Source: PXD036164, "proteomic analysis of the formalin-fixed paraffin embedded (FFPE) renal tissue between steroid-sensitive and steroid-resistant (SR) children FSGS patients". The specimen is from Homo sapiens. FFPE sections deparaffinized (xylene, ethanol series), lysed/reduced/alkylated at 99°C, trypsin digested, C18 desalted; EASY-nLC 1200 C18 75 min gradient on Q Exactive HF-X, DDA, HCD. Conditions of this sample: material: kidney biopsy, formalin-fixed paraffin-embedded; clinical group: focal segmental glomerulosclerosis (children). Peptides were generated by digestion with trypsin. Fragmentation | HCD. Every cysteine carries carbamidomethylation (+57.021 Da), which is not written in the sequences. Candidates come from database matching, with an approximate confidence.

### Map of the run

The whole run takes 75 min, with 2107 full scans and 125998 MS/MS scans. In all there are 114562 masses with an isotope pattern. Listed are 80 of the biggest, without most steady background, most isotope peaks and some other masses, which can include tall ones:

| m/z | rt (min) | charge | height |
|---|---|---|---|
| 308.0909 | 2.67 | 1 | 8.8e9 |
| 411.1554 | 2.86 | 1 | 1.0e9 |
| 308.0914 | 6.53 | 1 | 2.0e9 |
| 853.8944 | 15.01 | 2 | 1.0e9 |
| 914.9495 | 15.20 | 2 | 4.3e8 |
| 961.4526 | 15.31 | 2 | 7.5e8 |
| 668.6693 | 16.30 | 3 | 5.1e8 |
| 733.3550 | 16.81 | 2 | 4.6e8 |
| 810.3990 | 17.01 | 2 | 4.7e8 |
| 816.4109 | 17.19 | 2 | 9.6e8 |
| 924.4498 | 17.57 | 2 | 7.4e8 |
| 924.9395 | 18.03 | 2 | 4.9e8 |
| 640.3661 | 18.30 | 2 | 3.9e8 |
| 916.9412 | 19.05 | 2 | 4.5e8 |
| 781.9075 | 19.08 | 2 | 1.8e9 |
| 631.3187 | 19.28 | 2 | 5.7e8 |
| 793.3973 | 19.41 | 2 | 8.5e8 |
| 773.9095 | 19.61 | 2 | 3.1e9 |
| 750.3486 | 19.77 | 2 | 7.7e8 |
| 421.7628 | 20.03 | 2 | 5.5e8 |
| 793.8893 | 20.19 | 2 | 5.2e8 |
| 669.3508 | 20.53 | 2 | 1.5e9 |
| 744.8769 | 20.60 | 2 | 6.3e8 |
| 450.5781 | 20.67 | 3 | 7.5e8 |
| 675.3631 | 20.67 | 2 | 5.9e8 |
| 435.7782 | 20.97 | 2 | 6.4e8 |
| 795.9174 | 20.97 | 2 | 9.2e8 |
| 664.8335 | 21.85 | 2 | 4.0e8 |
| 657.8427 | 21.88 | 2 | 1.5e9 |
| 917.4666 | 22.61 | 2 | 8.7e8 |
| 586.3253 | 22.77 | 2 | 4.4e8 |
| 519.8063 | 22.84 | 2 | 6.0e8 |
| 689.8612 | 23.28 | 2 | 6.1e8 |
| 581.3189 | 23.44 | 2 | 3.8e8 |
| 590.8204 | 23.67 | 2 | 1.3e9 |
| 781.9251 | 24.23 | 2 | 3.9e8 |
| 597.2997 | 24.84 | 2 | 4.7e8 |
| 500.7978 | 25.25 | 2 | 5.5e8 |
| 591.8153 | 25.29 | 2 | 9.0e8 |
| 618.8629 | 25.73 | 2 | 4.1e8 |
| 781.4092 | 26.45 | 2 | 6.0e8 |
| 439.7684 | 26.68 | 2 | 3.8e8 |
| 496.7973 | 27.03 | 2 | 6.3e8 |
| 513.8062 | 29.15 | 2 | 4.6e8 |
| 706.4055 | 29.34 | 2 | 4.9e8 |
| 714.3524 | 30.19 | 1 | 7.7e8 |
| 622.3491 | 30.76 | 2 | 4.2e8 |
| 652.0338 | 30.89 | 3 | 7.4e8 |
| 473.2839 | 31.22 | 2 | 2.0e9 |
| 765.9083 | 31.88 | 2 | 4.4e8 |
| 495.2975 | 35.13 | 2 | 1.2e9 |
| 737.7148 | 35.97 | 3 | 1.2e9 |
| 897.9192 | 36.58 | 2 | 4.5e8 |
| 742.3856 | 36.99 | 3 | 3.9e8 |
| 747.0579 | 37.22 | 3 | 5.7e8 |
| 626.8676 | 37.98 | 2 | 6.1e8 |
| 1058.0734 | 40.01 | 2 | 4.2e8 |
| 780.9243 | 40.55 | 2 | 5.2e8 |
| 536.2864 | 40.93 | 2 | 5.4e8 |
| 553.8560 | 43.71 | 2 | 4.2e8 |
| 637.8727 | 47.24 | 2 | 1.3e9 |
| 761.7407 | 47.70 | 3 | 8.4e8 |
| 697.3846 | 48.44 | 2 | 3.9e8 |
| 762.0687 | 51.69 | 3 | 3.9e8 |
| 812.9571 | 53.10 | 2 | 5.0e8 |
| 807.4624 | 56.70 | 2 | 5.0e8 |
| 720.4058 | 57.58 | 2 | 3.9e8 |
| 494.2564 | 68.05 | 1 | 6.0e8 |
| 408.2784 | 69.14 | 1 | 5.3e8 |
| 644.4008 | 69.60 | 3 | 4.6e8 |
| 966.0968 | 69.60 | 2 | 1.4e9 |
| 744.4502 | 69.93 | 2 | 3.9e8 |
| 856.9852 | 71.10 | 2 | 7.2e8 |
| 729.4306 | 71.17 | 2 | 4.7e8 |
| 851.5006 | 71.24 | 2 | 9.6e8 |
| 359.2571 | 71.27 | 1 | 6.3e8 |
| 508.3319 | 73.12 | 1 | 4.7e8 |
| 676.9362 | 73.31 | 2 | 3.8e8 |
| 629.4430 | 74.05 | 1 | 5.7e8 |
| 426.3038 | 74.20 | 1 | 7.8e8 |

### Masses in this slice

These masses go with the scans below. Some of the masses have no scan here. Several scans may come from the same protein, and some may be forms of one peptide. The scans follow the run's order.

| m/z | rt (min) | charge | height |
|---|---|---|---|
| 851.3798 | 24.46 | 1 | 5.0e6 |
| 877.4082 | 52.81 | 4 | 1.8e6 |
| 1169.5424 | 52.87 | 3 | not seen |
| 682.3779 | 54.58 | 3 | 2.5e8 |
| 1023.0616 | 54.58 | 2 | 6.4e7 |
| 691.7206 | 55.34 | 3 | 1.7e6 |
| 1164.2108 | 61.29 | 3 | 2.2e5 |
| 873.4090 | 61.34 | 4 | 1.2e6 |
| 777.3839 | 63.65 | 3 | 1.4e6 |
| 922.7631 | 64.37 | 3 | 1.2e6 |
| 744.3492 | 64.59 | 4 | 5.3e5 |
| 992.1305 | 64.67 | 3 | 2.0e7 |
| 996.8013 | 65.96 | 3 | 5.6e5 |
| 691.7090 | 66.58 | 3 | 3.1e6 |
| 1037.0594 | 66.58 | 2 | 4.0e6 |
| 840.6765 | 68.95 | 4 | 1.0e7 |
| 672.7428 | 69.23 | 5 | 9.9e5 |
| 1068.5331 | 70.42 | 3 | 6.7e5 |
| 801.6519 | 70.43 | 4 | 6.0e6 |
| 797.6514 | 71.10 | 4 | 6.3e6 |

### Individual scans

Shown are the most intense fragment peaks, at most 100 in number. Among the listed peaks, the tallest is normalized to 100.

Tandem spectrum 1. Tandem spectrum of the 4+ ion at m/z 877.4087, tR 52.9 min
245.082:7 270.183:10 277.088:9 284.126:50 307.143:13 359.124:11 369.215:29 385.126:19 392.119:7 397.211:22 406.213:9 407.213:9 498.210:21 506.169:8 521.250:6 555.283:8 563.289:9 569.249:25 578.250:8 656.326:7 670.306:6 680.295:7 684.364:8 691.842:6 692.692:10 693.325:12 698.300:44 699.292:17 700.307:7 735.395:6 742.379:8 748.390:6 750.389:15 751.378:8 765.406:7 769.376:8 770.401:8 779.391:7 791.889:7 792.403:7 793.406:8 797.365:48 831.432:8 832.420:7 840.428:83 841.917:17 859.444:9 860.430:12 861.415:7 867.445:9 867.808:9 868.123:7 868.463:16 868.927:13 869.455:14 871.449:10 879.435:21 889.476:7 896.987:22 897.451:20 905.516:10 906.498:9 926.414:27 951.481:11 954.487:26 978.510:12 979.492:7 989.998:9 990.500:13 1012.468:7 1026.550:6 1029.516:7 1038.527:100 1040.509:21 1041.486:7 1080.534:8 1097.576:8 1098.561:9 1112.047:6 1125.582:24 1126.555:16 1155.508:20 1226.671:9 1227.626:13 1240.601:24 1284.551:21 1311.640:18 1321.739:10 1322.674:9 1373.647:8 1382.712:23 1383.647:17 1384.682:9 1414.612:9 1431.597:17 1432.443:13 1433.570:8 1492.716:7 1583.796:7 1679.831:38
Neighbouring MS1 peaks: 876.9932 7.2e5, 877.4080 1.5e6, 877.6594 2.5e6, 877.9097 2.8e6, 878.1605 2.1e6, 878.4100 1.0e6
Best hit: SHCIAEVENDEM(+15.99)PADLPSLAADFVESK(+14.02)DVCK
Match confidence: 80%
Explained peaks: 277.088 is int(EM(+15.99)); 284.126 is int(PAD); 307.143 is y2; 359.124 is int(END); 369.215 is int(PSLA); 385.126 is b3; 392.119 is int(DEM(+15.99)); 397.211 is int(PADL); 406.213 is y3; 498.210 is b4; 521.250 is y4; 555.283 is int(PSLAAD); 563.289 is y9(2+); 569.249 is b5; 578.250 is b10(2+); 656.326 is y11(2+); 670.306 is a6; 680.295 is b6-H2O; 691.842 is y12(2+); 692.692 is y19(3+); 698.300 is b6; 748.390 is y13(2+); 750.389 is y6; 769.376 is a7; 791.889 is y14(2+); 797.365 is b7; 831.432 is y15-H2O(2+); 840.428 is y15(2+); 861.415 is y7-H2O; 879.435 is y7; 896.987 is y16(2+); 926.414 is b8; 954.487 is y17(2+); 978.510 is y8; 989.998 is y18(2+); 990.500 is y18(2+)+i; 1029.516 is y19-H2O(2+); 1038.527 is y19(2+); 1041.486 is y28(3+); 1112.047 is y20(2+); 1125.582 is y9; 1155.508 is b10; 1240.601 is y10; 1284.551 is b11; 1311.640 is y11; 1679.831 is y15

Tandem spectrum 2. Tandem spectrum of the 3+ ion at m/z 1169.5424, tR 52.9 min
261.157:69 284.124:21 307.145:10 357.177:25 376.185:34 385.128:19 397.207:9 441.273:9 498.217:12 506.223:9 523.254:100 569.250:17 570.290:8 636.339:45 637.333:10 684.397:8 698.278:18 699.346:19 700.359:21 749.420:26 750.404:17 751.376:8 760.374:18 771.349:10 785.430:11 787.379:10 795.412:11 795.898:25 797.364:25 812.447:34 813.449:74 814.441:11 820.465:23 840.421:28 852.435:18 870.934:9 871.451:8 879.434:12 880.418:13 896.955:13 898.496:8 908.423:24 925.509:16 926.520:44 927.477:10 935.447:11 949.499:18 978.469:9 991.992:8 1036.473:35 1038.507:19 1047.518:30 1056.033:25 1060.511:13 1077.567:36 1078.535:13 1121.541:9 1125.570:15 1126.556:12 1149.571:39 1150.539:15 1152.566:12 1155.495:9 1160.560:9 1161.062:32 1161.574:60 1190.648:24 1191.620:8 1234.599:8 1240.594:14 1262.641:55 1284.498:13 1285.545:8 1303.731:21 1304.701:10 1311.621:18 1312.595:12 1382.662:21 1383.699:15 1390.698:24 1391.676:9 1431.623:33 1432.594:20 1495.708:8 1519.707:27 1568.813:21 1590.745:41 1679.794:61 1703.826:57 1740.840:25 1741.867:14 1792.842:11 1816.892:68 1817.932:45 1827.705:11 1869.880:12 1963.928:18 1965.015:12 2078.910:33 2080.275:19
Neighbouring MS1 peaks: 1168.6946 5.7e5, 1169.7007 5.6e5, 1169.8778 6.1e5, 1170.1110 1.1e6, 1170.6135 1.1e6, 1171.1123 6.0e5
Best hit: SHCIAEVENDEM(+15.99)PADLPSLAADFVESK(+14.02)DVCK
Match confidence: 25%
Runners-up: SHCIAEVENDEM(+15.99)PADLPSLAADFVE(+14.02)SKDVCK, probability 10%; SHCIAEVENDEM(+15.99)PADLPSLAADFVESKD(+14.02)VCK, probability 5%
Same sequence; the site is what is uncertain.
Explained peaks for the leading candidate: 307.145 is y2; 385.128 is b3; 498.217 is b4; 569.250 is b5; 797.364 is b7; 840.421 is y15(2+); 879.434 is y7; 896.955 is y16(2+); 1038.507 is y19(2+); 1125.570 is y9; 1155.495 is b10; 1240.594 is y10; 1284.498 is b11; 1311.621 is y11; 1382.662 is y12

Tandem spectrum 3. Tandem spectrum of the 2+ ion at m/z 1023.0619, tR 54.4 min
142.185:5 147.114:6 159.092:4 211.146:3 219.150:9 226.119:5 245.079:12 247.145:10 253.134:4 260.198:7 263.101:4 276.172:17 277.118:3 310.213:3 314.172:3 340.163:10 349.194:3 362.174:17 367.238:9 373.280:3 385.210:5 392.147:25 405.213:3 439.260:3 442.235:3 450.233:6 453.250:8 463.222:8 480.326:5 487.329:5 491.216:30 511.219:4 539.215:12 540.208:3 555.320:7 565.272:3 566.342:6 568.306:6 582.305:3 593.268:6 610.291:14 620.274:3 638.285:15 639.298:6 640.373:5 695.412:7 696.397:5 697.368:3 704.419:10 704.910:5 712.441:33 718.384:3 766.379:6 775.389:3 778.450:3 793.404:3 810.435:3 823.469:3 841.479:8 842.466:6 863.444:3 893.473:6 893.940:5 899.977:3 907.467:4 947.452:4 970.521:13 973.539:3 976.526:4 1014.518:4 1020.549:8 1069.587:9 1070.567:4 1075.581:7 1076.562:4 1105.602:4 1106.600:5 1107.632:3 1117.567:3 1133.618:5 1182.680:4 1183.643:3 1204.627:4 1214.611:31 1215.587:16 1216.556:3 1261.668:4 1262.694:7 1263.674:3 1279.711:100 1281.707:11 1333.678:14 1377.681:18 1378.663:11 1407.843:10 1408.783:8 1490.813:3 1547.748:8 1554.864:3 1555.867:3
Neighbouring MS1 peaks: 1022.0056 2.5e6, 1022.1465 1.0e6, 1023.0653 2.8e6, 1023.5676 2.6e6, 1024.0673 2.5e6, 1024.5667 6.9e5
Best hit: VFDEFKPLVEEPQNLIK
Match confidence: 99%
Explained peaks: 147.114 is y1; 211.146 is int(PL); 219.150 is a2; 226.119 is int(PQ); 245.079 is int(DE); 247.145 is b2; 260.198 is y2; 276.172 is int(FK); 277.118 is int(EF); 310.213 is int(PLV); 340.163 is int(PQN); 362.174 is b3; 373.280 is y3; 392.147 is int(FDE); 405.213 is int(EFK); 439.260 is int(PLVE); 453.250 is int(PQNL); 463.222 is a4; 487.329 is y4; 491.216 is b4; 539.215 is int(FDEF); 610.291 is a5; 620.274 is b5-H2O; 638.285 is b5; 640.373 is y11(2+); 695.412 is y6-NH3; 704.419 is y12(2+); 712.441 is y6; 766.379 is b6; 823.469 is y7-H2O; 841.479 is y7; 842.466 is y14(2+); 863.444 is b7; 893.473 is b15(2+); 899.977 is y15(2+); 970.521 is y8; 976.526 is b8; 1014.518 is precursor-NH3(2+); 1069.587 is y9; 1075.581 is b9; 1182.680 is y10; 1204.627 is b10; 1262.694 is y11-NH3; 1279.711 is y11; 1333.678 is b11; 1407.843 is y12; 1554.864 is y13; 1555.867 is y13+i

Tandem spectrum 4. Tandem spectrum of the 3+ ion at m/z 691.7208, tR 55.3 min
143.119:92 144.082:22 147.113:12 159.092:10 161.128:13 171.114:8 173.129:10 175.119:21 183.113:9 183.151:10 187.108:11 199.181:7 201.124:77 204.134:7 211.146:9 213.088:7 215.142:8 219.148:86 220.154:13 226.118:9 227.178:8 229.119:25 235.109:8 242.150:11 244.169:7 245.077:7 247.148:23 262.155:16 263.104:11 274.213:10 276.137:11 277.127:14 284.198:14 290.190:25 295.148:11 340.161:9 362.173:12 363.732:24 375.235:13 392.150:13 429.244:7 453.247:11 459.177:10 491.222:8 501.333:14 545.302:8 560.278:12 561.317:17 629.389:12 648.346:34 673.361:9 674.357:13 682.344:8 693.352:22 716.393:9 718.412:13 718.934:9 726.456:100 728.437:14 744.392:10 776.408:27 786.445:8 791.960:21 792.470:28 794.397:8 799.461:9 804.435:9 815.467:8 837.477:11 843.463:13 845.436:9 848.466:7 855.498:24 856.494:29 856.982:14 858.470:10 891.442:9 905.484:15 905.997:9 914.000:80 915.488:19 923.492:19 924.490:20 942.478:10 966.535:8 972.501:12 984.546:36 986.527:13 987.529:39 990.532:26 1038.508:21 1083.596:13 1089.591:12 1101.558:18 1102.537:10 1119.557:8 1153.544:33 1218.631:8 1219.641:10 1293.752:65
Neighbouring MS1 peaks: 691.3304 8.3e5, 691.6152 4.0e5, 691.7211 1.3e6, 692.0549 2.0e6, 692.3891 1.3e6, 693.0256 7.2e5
Best hit: none found

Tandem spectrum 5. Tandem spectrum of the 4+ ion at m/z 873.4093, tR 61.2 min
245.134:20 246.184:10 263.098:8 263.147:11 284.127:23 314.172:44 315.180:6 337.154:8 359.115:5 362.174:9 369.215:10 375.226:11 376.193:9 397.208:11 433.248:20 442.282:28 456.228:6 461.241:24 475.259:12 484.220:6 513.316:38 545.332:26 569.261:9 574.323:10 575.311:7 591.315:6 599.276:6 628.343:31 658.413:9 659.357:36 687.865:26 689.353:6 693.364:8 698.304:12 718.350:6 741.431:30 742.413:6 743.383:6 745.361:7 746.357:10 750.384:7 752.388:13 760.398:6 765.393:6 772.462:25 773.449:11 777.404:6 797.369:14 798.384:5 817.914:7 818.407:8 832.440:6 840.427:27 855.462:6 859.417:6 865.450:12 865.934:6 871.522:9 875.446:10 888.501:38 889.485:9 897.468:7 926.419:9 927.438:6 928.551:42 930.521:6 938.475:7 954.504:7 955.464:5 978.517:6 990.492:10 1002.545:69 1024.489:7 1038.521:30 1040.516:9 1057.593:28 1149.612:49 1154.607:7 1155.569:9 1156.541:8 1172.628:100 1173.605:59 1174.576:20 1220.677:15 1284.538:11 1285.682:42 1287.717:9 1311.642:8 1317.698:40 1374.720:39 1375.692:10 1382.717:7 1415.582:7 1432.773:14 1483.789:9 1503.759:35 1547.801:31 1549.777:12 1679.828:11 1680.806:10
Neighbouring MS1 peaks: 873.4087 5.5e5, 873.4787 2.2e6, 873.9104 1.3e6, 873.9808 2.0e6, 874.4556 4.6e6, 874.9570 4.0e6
Best hit: SHCIAEVENDEMPADLPSLAADFVESK(+14.02)DVCK
Match confidence: 25%
Runners-up: SHCIAEVENDEMPADLPSLAADFVESKD(+14.02)VCK, probability 5%
Same sequence; the site is what is uncertain.
Explained peaks for the leading candidate: 569.261 is b5; 698.304 is b6; 750.384 is y6; 797.369 is b7; 840.427 is y15(2+); 926.419 is b8; 954.504 is y17(2+); 978.517 is y8; 1038.521 is y19(2+); 1284.538 is b11; 1311.642 is y11; 1415.582 is b12; 1679.828 is y15

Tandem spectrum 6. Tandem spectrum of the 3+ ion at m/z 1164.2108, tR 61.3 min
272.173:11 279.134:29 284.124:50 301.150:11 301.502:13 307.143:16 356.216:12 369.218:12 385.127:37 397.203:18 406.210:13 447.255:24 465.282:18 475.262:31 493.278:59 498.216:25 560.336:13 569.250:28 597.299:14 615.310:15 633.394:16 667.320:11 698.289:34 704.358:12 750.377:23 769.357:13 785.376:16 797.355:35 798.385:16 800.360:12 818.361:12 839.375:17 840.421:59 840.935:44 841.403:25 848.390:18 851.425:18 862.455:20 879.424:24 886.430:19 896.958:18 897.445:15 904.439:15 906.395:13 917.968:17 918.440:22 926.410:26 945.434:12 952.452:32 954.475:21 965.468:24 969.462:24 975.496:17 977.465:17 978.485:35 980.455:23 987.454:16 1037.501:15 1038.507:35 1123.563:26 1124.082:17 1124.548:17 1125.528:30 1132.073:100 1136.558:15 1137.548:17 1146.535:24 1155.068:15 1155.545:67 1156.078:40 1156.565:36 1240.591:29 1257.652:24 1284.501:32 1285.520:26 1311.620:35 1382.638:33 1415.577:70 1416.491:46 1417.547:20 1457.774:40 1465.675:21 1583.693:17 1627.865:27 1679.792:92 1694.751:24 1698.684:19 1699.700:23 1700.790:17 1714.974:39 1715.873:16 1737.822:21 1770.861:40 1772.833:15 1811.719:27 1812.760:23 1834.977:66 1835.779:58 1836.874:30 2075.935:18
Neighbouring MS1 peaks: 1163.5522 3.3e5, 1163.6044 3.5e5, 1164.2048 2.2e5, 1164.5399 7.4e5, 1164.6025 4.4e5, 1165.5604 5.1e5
Best hit: SHCIAEVENDEMPADLPSLAADFVESK(+14.02)DVCK
Match confidence: 70%
Runners-up: SHCIAEVENDEMPADLPSLAADFVESKD(+14.02)VCK, probability 20%
Same sequence; the site is what is uncertain.
Explained peaks for the leading candidate: 284.124 is int(PAD); 307.143 is y2; 385.127 is b3; 406.210 is y3; 498.216 is b4; 569.250 is b5; 698.289 is b6; 750.377 is y6; 797.355 is b7; 840.421 is y15(2+); 879.424 is y7; 896.958 is y16(2+); 906.395 is b16(2+); 926.410 is b8; 954.475 is y17(2+); 978.485 is y8; 1038.507 is y19(2+); 1240.591 is y10; 1284.501 is b11; 1311.620 is y11; 1382.638 is y12; 1415.577 is b12; 1583.693 is b29-H2O(2+); 1698.684 is b15; 1699.700 is b15+i

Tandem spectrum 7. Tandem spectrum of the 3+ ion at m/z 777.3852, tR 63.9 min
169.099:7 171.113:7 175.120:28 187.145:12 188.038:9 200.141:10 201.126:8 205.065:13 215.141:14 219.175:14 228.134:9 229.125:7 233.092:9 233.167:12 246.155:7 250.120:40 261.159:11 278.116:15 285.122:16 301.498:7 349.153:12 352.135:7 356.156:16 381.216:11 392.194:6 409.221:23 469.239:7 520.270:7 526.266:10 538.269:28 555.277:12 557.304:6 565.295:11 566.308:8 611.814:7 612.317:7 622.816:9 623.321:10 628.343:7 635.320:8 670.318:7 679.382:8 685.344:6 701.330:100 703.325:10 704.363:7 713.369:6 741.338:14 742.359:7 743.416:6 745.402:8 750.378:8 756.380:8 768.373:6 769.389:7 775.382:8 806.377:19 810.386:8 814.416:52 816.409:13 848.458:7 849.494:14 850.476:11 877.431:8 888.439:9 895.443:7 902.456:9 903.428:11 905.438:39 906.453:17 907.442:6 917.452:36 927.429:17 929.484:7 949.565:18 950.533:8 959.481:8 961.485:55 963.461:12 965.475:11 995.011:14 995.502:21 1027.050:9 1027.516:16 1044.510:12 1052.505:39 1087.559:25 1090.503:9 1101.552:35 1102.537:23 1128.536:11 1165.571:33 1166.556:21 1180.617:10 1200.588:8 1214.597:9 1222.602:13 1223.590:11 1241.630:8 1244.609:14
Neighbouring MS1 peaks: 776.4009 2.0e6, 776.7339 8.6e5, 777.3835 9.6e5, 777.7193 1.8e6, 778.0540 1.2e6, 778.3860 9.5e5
Best hit: NYAEAK(+14.02)DVFLGM(+15.99)FLYEYAR
Match confidence: 55%
Runners-up: NYAE(+14.02)AKDVFLGM(+15.99)FLYEYAR, probability 20%; NYAEAKD(+14.02)VFLGM(+15.99)FLYEYAR, probability 15%
Same sequence; the site is what is uncertain.
Explained peaks for the leading candidate: 175.120 is y1; 229.125 is y2-NH3; 246.155 is y2; 250.120 is a2; 278.116 is b2; 349.153 is b3; 352.135 is int(GM(+15.99)F); 392.194 is y3-NH3; 409.221 is y3; 538.269 is y4; 611.814 is b11(2+); 612.317 is b11(2+)+i; 685.344 is b12(2+); 701.330 is y5; 806.377 is b7; 814.416 is y6; 888.439 is b15-NH3(2+); 905.438 is b8; 961.485 is y7; 1052.505 is b9; 1090.503 is y8-H2O; 1165.571 is b10; 1222.602 is b11

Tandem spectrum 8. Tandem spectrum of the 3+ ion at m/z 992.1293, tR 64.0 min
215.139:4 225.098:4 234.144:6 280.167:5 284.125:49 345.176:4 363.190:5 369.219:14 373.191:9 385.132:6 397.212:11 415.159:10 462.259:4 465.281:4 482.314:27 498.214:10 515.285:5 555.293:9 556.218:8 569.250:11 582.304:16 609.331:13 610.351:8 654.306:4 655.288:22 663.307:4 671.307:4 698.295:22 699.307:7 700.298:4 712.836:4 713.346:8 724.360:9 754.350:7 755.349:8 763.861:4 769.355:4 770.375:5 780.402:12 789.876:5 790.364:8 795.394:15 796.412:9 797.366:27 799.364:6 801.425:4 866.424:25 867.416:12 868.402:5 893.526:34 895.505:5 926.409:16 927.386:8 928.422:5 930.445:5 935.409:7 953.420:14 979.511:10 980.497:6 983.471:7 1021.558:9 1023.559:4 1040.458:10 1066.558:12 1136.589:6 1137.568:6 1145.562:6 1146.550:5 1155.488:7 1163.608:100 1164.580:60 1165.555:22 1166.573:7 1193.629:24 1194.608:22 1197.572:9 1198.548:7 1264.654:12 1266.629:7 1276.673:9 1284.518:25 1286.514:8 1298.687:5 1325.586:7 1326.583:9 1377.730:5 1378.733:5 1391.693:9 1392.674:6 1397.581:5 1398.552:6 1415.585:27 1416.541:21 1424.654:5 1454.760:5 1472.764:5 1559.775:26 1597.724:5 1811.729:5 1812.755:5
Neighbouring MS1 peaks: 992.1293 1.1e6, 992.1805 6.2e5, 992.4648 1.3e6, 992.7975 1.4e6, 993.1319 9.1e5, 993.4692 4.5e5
Best hit: SHCIAEVENDEMPADLPSLAADFVESK
Match confidence: 99%
Explained peaks: 225.098 is b2; 234.144 is y2; 284.125 is int(PAD); 345.176 is y3-H2O; 363.190 is y3; 385.132 is b3; 397.212 is int(PADL); 462.259 is y4; 498.214 is b4; 569.250 is b5; 582.304 is y11(2+); 609.331 is y5; 698.295 is b6; 724.360 is y6; 780.402 is y15(2+); 795.394 is y7; 797.366 is b7; 866.424 is y8; 926.409 is b8; 979.511 is y9; 1040.458 is b9; 1066.558 is y10; 1145.562 is y11-H2O; 1146.550 is y11-NH3; 1155.488 is b10; 1163.608 is y11; 1276.673 is y12; 1284.518 is b11; 1391.693 is y13; 1398.552 is b12-NH3; 1415.585 is b12; 1559.775 is y15; 1811.729 is b16

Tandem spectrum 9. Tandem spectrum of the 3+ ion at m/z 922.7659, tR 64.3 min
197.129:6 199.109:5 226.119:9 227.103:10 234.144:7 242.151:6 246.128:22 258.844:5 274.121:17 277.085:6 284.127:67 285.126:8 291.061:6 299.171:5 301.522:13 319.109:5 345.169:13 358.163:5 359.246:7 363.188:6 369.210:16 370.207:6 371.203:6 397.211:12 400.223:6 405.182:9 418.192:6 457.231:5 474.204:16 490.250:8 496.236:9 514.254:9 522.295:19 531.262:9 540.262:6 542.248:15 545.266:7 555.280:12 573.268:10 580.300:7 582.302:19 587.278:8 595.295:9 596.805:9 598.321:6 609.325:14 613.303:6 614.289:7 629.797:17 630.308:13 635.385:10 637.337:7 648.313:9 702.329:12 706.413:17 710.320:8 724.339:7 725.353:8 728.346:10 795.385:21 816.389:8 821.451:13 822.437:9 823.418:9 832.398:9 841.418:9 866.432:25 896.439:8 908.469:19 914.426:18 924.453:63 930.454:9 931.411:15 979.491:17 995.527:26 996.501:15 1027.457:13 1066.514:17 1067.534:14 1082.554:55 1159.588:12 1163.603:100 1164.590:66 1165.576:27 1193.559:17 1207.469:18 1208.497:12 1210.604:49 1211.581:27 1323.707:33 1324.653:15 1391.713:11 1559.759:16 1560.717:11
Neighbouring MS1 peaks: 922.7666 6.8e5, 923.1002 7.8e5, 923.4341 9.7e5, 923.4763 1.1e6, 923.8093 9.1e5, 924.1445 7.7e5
Relative to scan 8, this peptide measures about 208.09 Da lighter. Recurring here: scan 8's y3, y5, y7, y8, y9, y11, y11(2+) and y13. Shifted by that mass: that scan's b12 to 1207.469 (b10 here).
Best hit: CIAEVENDEM(+15.99)PADLPSLAADFVESK
Match confidence: 95%
Runners-up: CIAEVENDEMP(+15.99)ADLPSLAADFVESK, probability 5%
Same sequence; the site is what is uncertain.
Explained peaks for the leading candidate: 234.144 is y2; 246.128 is a2; 274.121 is b2; 358.163 is int(EVE); 363.188 is y3; 397.211 is int(PADL); 474.204 is b4; 490.250 is y9(2+); 555.280 is int(PSLAAD); 573.268 is b5; 582.302 is y11(2+); 609.325 is y5; 724.339 is y6; 795.385 is y7; 866.432 is y8; 979.491 is y9; 1163.603 is y11; 1207.469 is b10; 1391.713 is y13

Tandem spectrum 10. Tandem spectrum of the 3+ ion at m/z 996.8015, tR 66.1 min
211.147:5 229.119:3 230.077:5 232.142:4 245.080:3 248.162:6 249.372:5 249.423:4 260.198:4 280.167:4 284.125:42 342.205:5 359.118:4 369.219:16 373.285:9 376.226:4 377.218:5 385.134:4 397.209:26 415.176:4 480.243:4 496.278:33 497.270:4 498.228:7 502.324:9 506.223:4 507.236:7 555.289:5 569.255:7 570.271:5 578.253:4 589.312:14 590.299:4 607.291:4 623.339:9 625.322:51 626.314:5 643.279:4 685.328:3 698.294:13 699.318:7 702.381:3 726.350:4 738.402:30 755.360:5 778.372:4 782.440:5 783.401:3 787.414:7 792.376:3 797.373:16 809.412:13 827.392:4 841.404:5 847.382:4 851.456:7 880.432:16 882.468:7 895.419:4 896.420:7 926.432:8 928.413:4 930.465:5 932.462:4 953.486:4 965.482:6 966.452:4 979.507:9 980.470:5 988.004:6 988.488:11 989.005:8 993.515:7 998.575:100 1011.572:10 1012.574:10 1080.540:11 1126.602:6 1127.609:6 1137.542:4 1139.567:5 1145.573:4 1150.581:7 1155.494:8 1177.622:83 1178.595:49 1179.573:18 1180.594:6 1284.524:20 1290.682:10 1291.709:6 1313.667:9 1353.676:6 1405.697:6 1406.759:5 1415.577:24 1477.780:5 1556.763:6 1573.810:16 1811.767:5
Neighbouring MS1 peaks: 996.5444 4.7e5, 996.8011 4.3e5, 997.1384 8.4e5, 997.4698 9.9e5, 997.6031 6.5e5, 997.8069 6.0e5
Compared with scan 8, the neutral mass is about 14.02 Da heavier. The peaks in common include that scan's b3, b5, b6, b7, b10, b11, b12 and b16. Shifted by that mass: that scan's y2 to 248.162, y5 to 623.339, y7 to 809.412, y8 to 880.432, y9 to 993.515.
Best hit: SHCIAEVENDEMPADLPSLAADFVESK(+14.02)
Match confidence: 75%
Runners-up: SHCIAEVENDEMPADLPSLAADFVE(+14.02)SK, probability 10%
Same sequence; the site is what is uncertain.
Explained peaks for the leading candidate: 248.162 is y2; 284.125 is int(PAD); 385.134 is b3; 397.209 is int(PADL); 497.270 is y9(2+); 569.255 is b5; 578.253 is b10(2+); 589.312 is y11(2+); 623.339 is y5; 698.294 is b6; 787.414 is y15(2+); 792.376 is y7-NH3; 797.373 is b7; 809.412 is y7; 880.432 is y8; 966.452 is y18-NH3(2+); 993.515 is y9; 1080.540 is y10; 1137.542 is y21-NH3(2+); 1155.494 is b10; 1177.622 is y11; 1284.524 is b11; 1290.682 is y12; 1405.697 is y13; 1415.577 is b12; 1556.763 is y15-NH3; 1573.810 is y15; 1811.767 is b16

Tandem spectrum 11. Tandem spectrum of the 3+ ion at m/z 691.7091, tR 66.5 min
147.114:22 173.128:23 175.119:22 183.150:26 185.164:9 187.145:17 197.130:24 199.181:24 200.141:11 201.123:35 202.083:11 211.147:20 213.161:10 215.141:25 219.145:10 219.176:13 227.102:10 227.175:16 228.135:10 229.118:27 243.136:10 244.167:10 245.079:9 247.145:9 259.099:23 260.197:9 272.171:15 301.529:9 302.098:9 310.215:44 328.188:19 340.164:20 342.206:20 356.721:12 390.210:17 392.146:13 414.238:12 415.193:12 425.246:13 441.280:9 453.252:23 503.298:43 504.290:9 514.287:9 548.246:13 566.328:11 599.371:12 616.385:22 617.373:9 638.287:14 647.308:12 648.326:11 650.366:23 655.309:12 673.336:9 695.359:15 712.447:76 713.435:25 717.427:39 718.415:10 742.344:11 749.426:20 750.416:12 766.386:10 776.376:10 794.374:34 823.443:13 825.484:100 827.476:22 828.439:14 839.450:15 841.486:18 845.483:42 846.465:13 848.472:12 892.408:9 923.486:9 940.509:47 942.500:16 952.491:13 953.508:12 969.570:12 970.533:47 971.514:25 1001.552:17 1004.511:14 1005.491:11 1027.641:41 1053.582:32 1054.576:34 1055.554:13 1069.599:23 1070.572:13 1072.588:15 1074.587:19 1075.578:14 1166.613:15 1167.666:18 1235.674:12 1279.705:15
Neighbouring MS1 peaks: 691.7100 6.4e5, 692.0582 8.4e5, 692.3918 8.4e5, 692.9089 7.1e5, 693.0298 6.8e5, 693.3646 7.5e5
Against scan 3, this peptide measures about 28.00 Da heavier. The peaks in common include that scan's b2, b5, y1, y2, y6, y7, y8 and y9. Moved by the same mass, divided by the ion's charge: that scan's b6 to 794.374, b8 to 1004.511, y12(2+) to 718.415.
Best hit: VFDEFK(+27.99)PLVEEPQNLIK
Match confidence: 90%
Explained peaks: 147.114 is y1; 187.145 is y3(2+); 219.145 is a2; 244.167 is y4(2+); 247.145 is b2; 260.197 is y2; 356.721 is y6(2+); 638.287 is b5; 712.447 is y6; 718.415 is y12(2+); 766.386 is a6; 776.376 is b6-H2O; 794.374 is b6; 841.486 is y7; 953.508 is y8-NH3; 970.533 is y8; 1004.511 is b8; 1069.599 is y9

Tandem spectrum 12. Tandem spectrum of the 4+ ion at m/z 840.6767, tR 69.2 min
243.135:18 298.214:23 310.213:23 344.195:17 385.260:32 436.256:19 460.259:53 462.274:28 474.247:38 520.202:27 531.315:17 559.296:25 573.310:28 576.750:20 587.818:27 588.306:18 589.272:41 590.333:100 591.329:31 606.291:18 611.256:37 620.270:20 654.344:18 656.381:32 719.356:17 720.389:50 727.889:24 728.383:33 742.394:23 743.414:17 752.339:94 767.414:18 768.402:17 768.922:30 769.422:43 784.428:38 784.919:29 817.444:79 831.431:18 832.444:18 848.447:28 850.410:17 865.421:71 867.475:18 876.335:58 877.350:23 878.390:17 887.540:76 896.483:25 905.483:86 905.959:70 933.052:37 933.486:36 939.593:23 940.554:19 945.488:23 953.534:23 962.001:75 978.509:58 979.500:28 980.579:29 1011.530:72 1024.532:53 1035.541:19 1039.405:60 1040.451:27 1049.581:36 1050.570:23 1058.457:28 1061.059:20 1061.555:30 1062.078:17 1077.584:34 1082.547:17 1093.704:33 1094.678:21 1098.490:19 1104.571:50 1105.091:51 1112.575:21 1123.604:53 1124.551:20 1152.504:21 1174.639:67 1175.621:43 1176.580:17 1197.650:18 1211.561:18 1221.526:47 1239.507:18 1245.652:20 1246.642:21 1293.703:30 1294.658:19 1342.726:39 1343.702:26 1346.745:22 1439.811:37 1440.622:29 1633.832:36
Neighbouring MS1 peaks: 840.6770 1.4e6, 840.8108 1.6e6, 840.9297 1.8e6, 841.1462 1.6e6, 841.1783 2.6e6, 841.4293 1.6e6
Best hit: RM(+15.99)PCAEDYLSVVLNQLCVLHEK(+14.02)TPVSDR
Match confidence: 20%
Runners-up: RMP(+15.99)CAEDYLSVVLNQLCVLHEK(+14.02)TPVSDR, probability 15%; RM(+15.99)PCAEDYLSVVLNQLCVLHE(+14.02)KTPVSDR, probability 5%
Same sequence; the site is what is uncertain.
Explained peaks for the leading candidate: 520.202 is b8(2+); 573.310 is y5; 576.750 is b9(2+); 611.256 is b10-H2O(2+); 620.270 is b10(2+); 719.356 is y12-NH3(2+); 727.889 is y12(2+); 784.428 is y13(2+); 848.447 is y14(2+); 876.335 is b7; 905.483 is y15(2+); 945.488 is y8; 962.001 is y16(2+); 1011.530 is y17(2+); 1039.405 is b8; 1061.059 is y18(2+); 1061.555 is y18(2+)+i; 1082.547 is y9; 1152.504 is b9; 1221.526 is b10-H2O; 1239.507 is b10

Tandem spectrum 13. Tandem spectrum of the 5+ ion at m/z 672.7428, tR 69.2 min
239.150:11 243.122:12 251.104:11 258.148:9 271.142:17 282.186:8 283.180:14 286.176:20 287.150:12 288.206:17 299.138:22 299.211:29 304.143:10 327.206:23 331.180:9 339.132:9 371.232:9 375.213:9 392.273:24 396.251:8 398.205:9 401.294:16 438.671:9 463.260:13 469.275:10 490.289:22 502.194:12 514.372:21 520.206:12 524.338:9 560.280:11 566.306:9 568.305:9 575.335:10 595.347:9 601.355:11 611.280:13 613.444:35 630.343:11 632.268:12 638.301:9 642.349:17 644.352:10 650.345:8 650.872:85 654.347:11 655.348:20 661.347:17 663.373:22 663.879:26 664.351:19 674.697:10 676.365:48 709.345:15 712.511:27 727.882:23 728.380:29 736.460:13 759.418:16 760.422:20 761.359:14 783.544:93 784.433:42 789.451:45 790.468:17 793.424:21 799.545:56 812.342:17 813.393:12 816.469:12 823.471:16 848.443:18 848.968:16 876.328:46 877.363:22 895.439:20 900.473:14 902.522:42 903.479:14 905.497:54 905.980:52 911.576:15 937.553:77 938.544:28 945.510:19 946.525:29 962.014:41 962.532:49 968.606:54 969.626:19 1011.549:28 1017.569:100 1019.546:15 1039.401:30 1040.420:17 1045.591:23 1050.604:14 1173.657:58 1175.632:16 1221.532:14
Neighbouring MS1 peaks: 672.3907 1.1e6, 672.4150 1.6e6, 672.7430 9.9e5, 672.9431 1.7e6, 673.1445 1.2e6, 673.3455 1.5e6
Best hit: RM(+15.99)PCAEDYLSVVLNQLCVLHEK(+14.02)TPVSDR
Match confidence: 25%
Runners-up: RM(+15.99)PCAEDYLSVVLNQLCVLHEKTPVSD(+14.02)R, probability 5%
Same sequence; the site is what is uncertain.
Explained peaks for the leading candidate: 287.150 is y5(2+); 304.143 is b2; 438.671 is b7(2+); 520.206 is b8(2+); 632.268 is b5; 674.697 is y17(3+); 727.882 is y12(2+); 728.380 is y12(2+)+i; 812.342 is b7-CH4SO; 816.469 is y7; 848.443 is y14(2+); 876.328 is b7; 945.510 is y8; 962.014 is y16(2+); 1011.549 is y17(2+); 1039.401 is b8

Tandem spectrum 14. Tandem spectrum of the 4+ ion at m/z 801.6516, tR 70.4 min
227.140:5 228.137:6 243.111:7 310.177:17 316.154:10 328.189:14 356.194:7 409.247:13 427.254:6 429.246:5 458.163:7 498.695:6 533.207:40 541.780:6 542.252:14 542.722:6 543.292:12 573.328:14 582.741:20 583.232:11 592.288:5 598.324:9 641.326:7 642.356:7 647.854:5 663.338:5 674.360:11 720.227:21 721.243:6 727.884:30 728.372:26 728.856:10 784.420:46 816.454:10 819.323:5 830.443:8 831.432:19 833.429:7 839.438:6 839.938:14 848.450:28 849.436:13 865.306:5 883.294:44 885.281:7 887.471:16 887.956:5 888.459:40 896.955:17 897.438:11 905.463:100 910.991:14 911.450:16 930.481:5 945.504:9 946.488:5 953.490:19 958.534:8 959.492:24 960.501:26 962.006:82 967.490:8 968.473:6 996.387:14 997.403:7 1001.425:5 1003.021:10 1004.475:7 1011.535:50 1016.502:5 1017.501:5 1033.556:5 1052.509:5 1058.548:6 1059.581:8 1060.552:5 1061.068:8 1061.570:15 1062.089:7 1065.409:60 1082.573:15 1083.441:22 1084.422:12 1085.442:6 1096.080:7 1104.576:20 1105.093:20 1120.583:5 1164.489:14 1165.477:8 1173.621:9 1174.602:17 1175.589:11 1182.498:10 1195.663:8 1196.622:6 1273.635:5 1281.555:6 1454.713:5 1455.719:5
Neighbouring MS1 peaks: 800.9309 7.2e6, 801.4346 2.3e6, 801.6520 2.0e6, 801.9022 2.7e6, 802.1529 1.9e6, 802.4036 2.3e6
Best hit: M(+15.99)PCAEDYLSVVLNQLCVLHEK(+14.02)TPVSDR
Match confidence: 50%
Runners-up: MP(+15.99)CAEDYLSVVLNQLCVLHEK(+14.02)TPVSDR, probability 15%; M(+15.99)PCAEDYLSVVLNQLCVLHEKTPVSD(+14.02)R, probability 15%
Same sequence; the site is what is uncertain.
Explained peaks for the leading candidate: 243.111 is int(NQ); 356.194 is int(LNQ); 541.780 is y9(2+); 598.324 is y10(2+); 647.854 is y11(2+); 674.360 is y6; 720.227 is b6; 727.884 is y12(2+); 784.420 is y13(2+); 816.454 is y7; 839.438 is y14-H2O(2+); 839.938 is y14-NH3(2+); 848.450 is y14(2+); 883.294 is b7; 896.955 is y15-NH3(2+); 905.463 is y15(2+); 945.504 is y8; 953.490 is y16-NH3(2+); 962.006 is y16(2+); 996.387 is b8; 1003.021 is y17-NH3(2+); 1011.535 is y17(2+); 1061.068 is y18(2+); 1061.570 is y18(2+)+i; 1065.409 is b9-H2O; 1082.573 is y9; 1096.080 is y19-NH3(2+); 1104.576 is y19(2+); 1164.489 is b10-H2O; 1182.498 is b10; 1195.663 is y10; 1281.555 is b11

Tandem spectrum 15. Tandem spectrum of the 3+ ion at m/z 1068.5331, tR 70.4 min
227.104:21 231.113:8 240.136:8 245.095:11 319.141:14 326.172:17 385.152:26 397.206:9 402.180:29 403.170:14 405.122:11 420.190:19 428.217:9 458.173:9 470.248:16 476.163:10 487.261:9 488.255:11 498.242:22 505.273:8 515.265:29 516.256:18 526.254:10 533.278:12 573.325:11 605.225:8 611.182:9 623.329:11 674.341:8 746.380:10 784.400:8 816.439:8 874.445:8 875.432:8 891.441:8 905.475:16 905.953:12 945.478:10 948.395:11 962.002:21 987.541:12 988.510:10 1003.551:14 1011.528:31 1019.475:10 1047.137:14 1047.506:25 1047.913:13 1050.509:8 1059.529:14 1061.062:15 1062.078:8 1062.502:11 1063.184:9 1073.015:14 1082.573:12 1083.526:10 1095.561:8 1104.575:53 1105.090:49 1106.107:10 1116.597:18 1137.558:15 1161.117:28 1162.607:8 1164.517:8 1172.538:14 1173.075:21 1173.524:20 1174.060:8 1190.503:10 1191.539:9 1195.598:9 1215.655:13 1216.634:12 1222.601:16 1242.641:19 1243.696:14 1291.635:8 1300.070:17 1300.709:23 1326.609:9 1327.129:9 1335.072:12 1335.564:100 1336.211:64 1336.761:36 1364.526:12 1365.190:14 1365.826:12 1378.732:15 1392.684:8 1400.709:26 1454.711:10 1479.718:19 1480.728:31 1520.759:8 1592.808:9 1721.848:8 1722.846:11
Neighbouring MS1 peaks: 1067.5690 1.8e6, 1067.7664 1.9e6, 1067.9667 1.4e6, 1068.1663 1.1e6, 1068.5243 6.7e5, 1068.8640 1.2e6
Best hit: M(+15.99)PCAEDYLSVVLNQLCVLHEK(+14.02)TPVSDR
Match confidence: 30%
Runners-up: MP(+15.99)CAEDYLSVVLNQLCVLHE(+14.02)KTPVSDR, probability 5%
Same sequence; the site is what is uncertain.
Explained peaks for the leading candidate: 245.095 is b2; 405.122 is b3; 476.163 is b4; 533.278 is y9-NH3(2+); 674.341 is y6; 784.400 is y13(2+); 816.439 is y7; 905.475 is y15(2+); 945.478 is y8; 962.002 is y16(2+); 1011.528 is y17(2+); 1061.062 is y18(2+); 1062.502 is precursor-H2O(3+); 1082.573 is y9; 1095.561 is y19-H2O(2+); 1104.575 is y19(2+); 1161.117 is y20(2+); 1242.641 is y21(2+); 1291.635 is y22-NH3(2+); 1454.711 is y12

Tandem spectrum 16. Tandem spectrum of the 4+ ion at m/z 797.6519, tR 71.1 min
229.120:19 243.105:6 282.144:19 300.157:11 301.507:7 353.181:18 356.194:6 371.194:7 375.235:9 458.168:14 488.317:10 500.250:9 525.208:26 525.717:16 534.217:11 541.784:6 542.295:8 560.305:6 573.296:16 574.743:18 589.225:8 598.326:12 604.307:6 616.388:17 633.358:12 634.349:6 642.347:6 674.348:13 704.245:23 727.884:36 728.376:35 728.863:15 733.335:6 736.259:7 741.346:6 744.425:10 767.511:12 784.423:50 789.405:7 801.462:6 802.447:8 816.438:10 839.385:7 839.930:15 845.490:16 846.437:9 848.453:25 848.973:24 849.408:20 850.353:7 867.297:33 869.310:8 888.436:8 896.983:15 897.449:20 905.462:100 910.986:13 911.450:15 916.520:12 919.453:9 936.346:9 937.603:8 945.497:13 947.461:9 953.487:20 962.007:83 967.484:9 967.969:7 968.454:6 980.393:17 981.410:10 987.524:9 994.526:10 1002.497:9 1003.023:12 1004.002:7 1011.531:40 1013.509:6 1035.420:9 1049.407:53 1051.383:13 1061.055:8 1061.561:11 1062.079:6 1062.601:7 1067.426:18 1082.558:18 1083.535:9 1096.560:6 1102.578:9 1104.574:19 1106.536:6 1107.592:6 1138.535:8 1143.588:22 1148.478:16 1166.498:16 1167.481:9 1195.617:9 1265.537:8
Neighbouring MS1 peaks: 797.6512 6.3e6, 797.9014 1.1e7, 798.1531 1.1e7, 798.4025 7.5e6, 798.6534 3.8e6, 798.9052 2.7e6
Best hit: MPCAEDYLSVVLNQLCVLHE(+14.02)KTPVSDR
Match confidence: 70%
Runners-up: MPCAEDYLSVVLNQLCVLHEK(+14.02)TPVSDR, probability 20%
Same sequence; the site is what is uncertain.
Explained peaks for the leading candidate: 356.194 is int(LNQ); 458.168 is int(PCAE); 541.784 is y9(2+); 573.296 is y5; 598.326 is y10(2+); 674.348 is y6; 704.245 is b6; 727.884 is y12(2+); 736.259 is int(PCAEDY); 784.423 is y13(2+); 802.447 is y7; 839.930 is y14-NH3(2+); 848.453 is y14(2+); 867.297 is b7; 905.462 is y15(2+); 945.497 is y8; 953.487 is y16-NH3(2+); 962.007 is y16(2+); 980.393 is b8; 1003.023 is y17-NH3(2+); 1011.531 is y17(2+); 1049.407 is b9-H2O; 1067.426 is b9; 1082.558 is y9; 1104.574 is y19(2+); 1148.478 is b10-H2O; 1166.498 is b10; 1265.537 is b11

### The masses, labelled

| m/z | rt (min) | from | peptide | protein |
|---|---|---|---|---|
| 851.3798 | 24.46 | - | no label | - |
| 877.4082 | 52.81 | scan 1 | SHCIAEVENDEM(+15.99)PADLPSLAADFVESK(+14.02)DVCK (uncertain) | ALB, if the peptide is right |
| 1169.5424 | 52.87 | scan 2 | SHCIAEVENDEM(+15.99)PADLPSLAADFVESK(+14.02)DVCK (only a guess) | ALB, if the peptide is right |
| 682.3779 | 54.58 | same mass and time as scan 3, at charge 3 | VFDEFKPLVEEPQNLIK | ALB |
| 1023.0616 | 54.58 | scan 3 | VFDEFKPLVEEPQNLIK | ALB |
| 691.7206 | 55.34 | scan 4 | no label | - |
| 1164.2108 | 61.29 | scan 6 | SHCIAEVENDEMPADLPSLAADFVESK(+14.02)DVCK (site uncertain) | ALB |
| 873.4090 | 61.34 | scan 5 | SHCIAEVENDEMPADLPSLAADFVESK(+14.02)DVCK (only a guess) | ALB, if the peptide is right |
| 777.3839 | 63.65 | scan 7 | NYAEAK(+14.02)DVFLGM(+15.99)FLYEYAR (site uncertain) | ALB |
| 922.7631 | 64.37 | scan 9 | CIAEVENDEM(+15.99)PADLPSLAADFVESK (site uncertain) | ALB |
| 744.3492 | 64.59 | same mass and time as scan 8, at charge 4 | SHCIAEVENDEMPADLPSLAADFVESK | ALB |
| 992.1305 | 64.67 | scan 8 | SHCIAEVENDEMPADLPSLAADFVESK | ALB |
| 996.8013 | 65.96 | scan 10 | SHCIAEVENDEMPADLPSLAADFVESK(+14.02) (site uncertain) | ALB |
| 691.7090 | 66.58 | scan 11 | VFDEFK(+27.99)PLVEEPQNLIK | ALB |
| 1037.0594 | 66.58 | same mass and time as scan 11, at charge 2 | VFDEFK(+27.99)PLVEEPQNLIK | ALB |
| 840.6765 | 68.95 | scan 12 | RM(+15.99)PCAEDYLSVVLNQLCVLHEK(+14.02)TPVSDR (only a guess) | ALB, if the peptide is right |
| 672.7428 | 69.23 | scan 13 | RM(+15.99)PCAEDYLSVVLNQLCVLHEK(+14.02)TPVSDR (only a guess) | ALB, if the peptide is right |
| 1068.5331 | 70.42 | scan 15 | M(+15.99)PCAEDYLSVVLNQLCVLHEK(+14.02)TPVSDR (only a guess) | ALB, if the peptide is right |
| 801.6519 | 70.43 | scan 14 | M(+15.99)PCAEDYLSVVLNQLCVLHEK(+14.02)TPVSDR (site uncertain) | ALB |
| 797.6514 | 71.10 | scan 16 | MPCAEDYLSVVLNQLCVLHE(+14.02)KTPVSDR (site uncertain) | ALB |

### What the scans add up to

- Scans 3, 6, 7, 8, 9, 10, 11, 14 and 16: 6 peptides of Albumin (ALB, P02768). These scans cover residues 311-360, 397-413 and 470-496 of its 609 residues. Scans 1, 2, 5, 12, 13 and 15 may belong here too.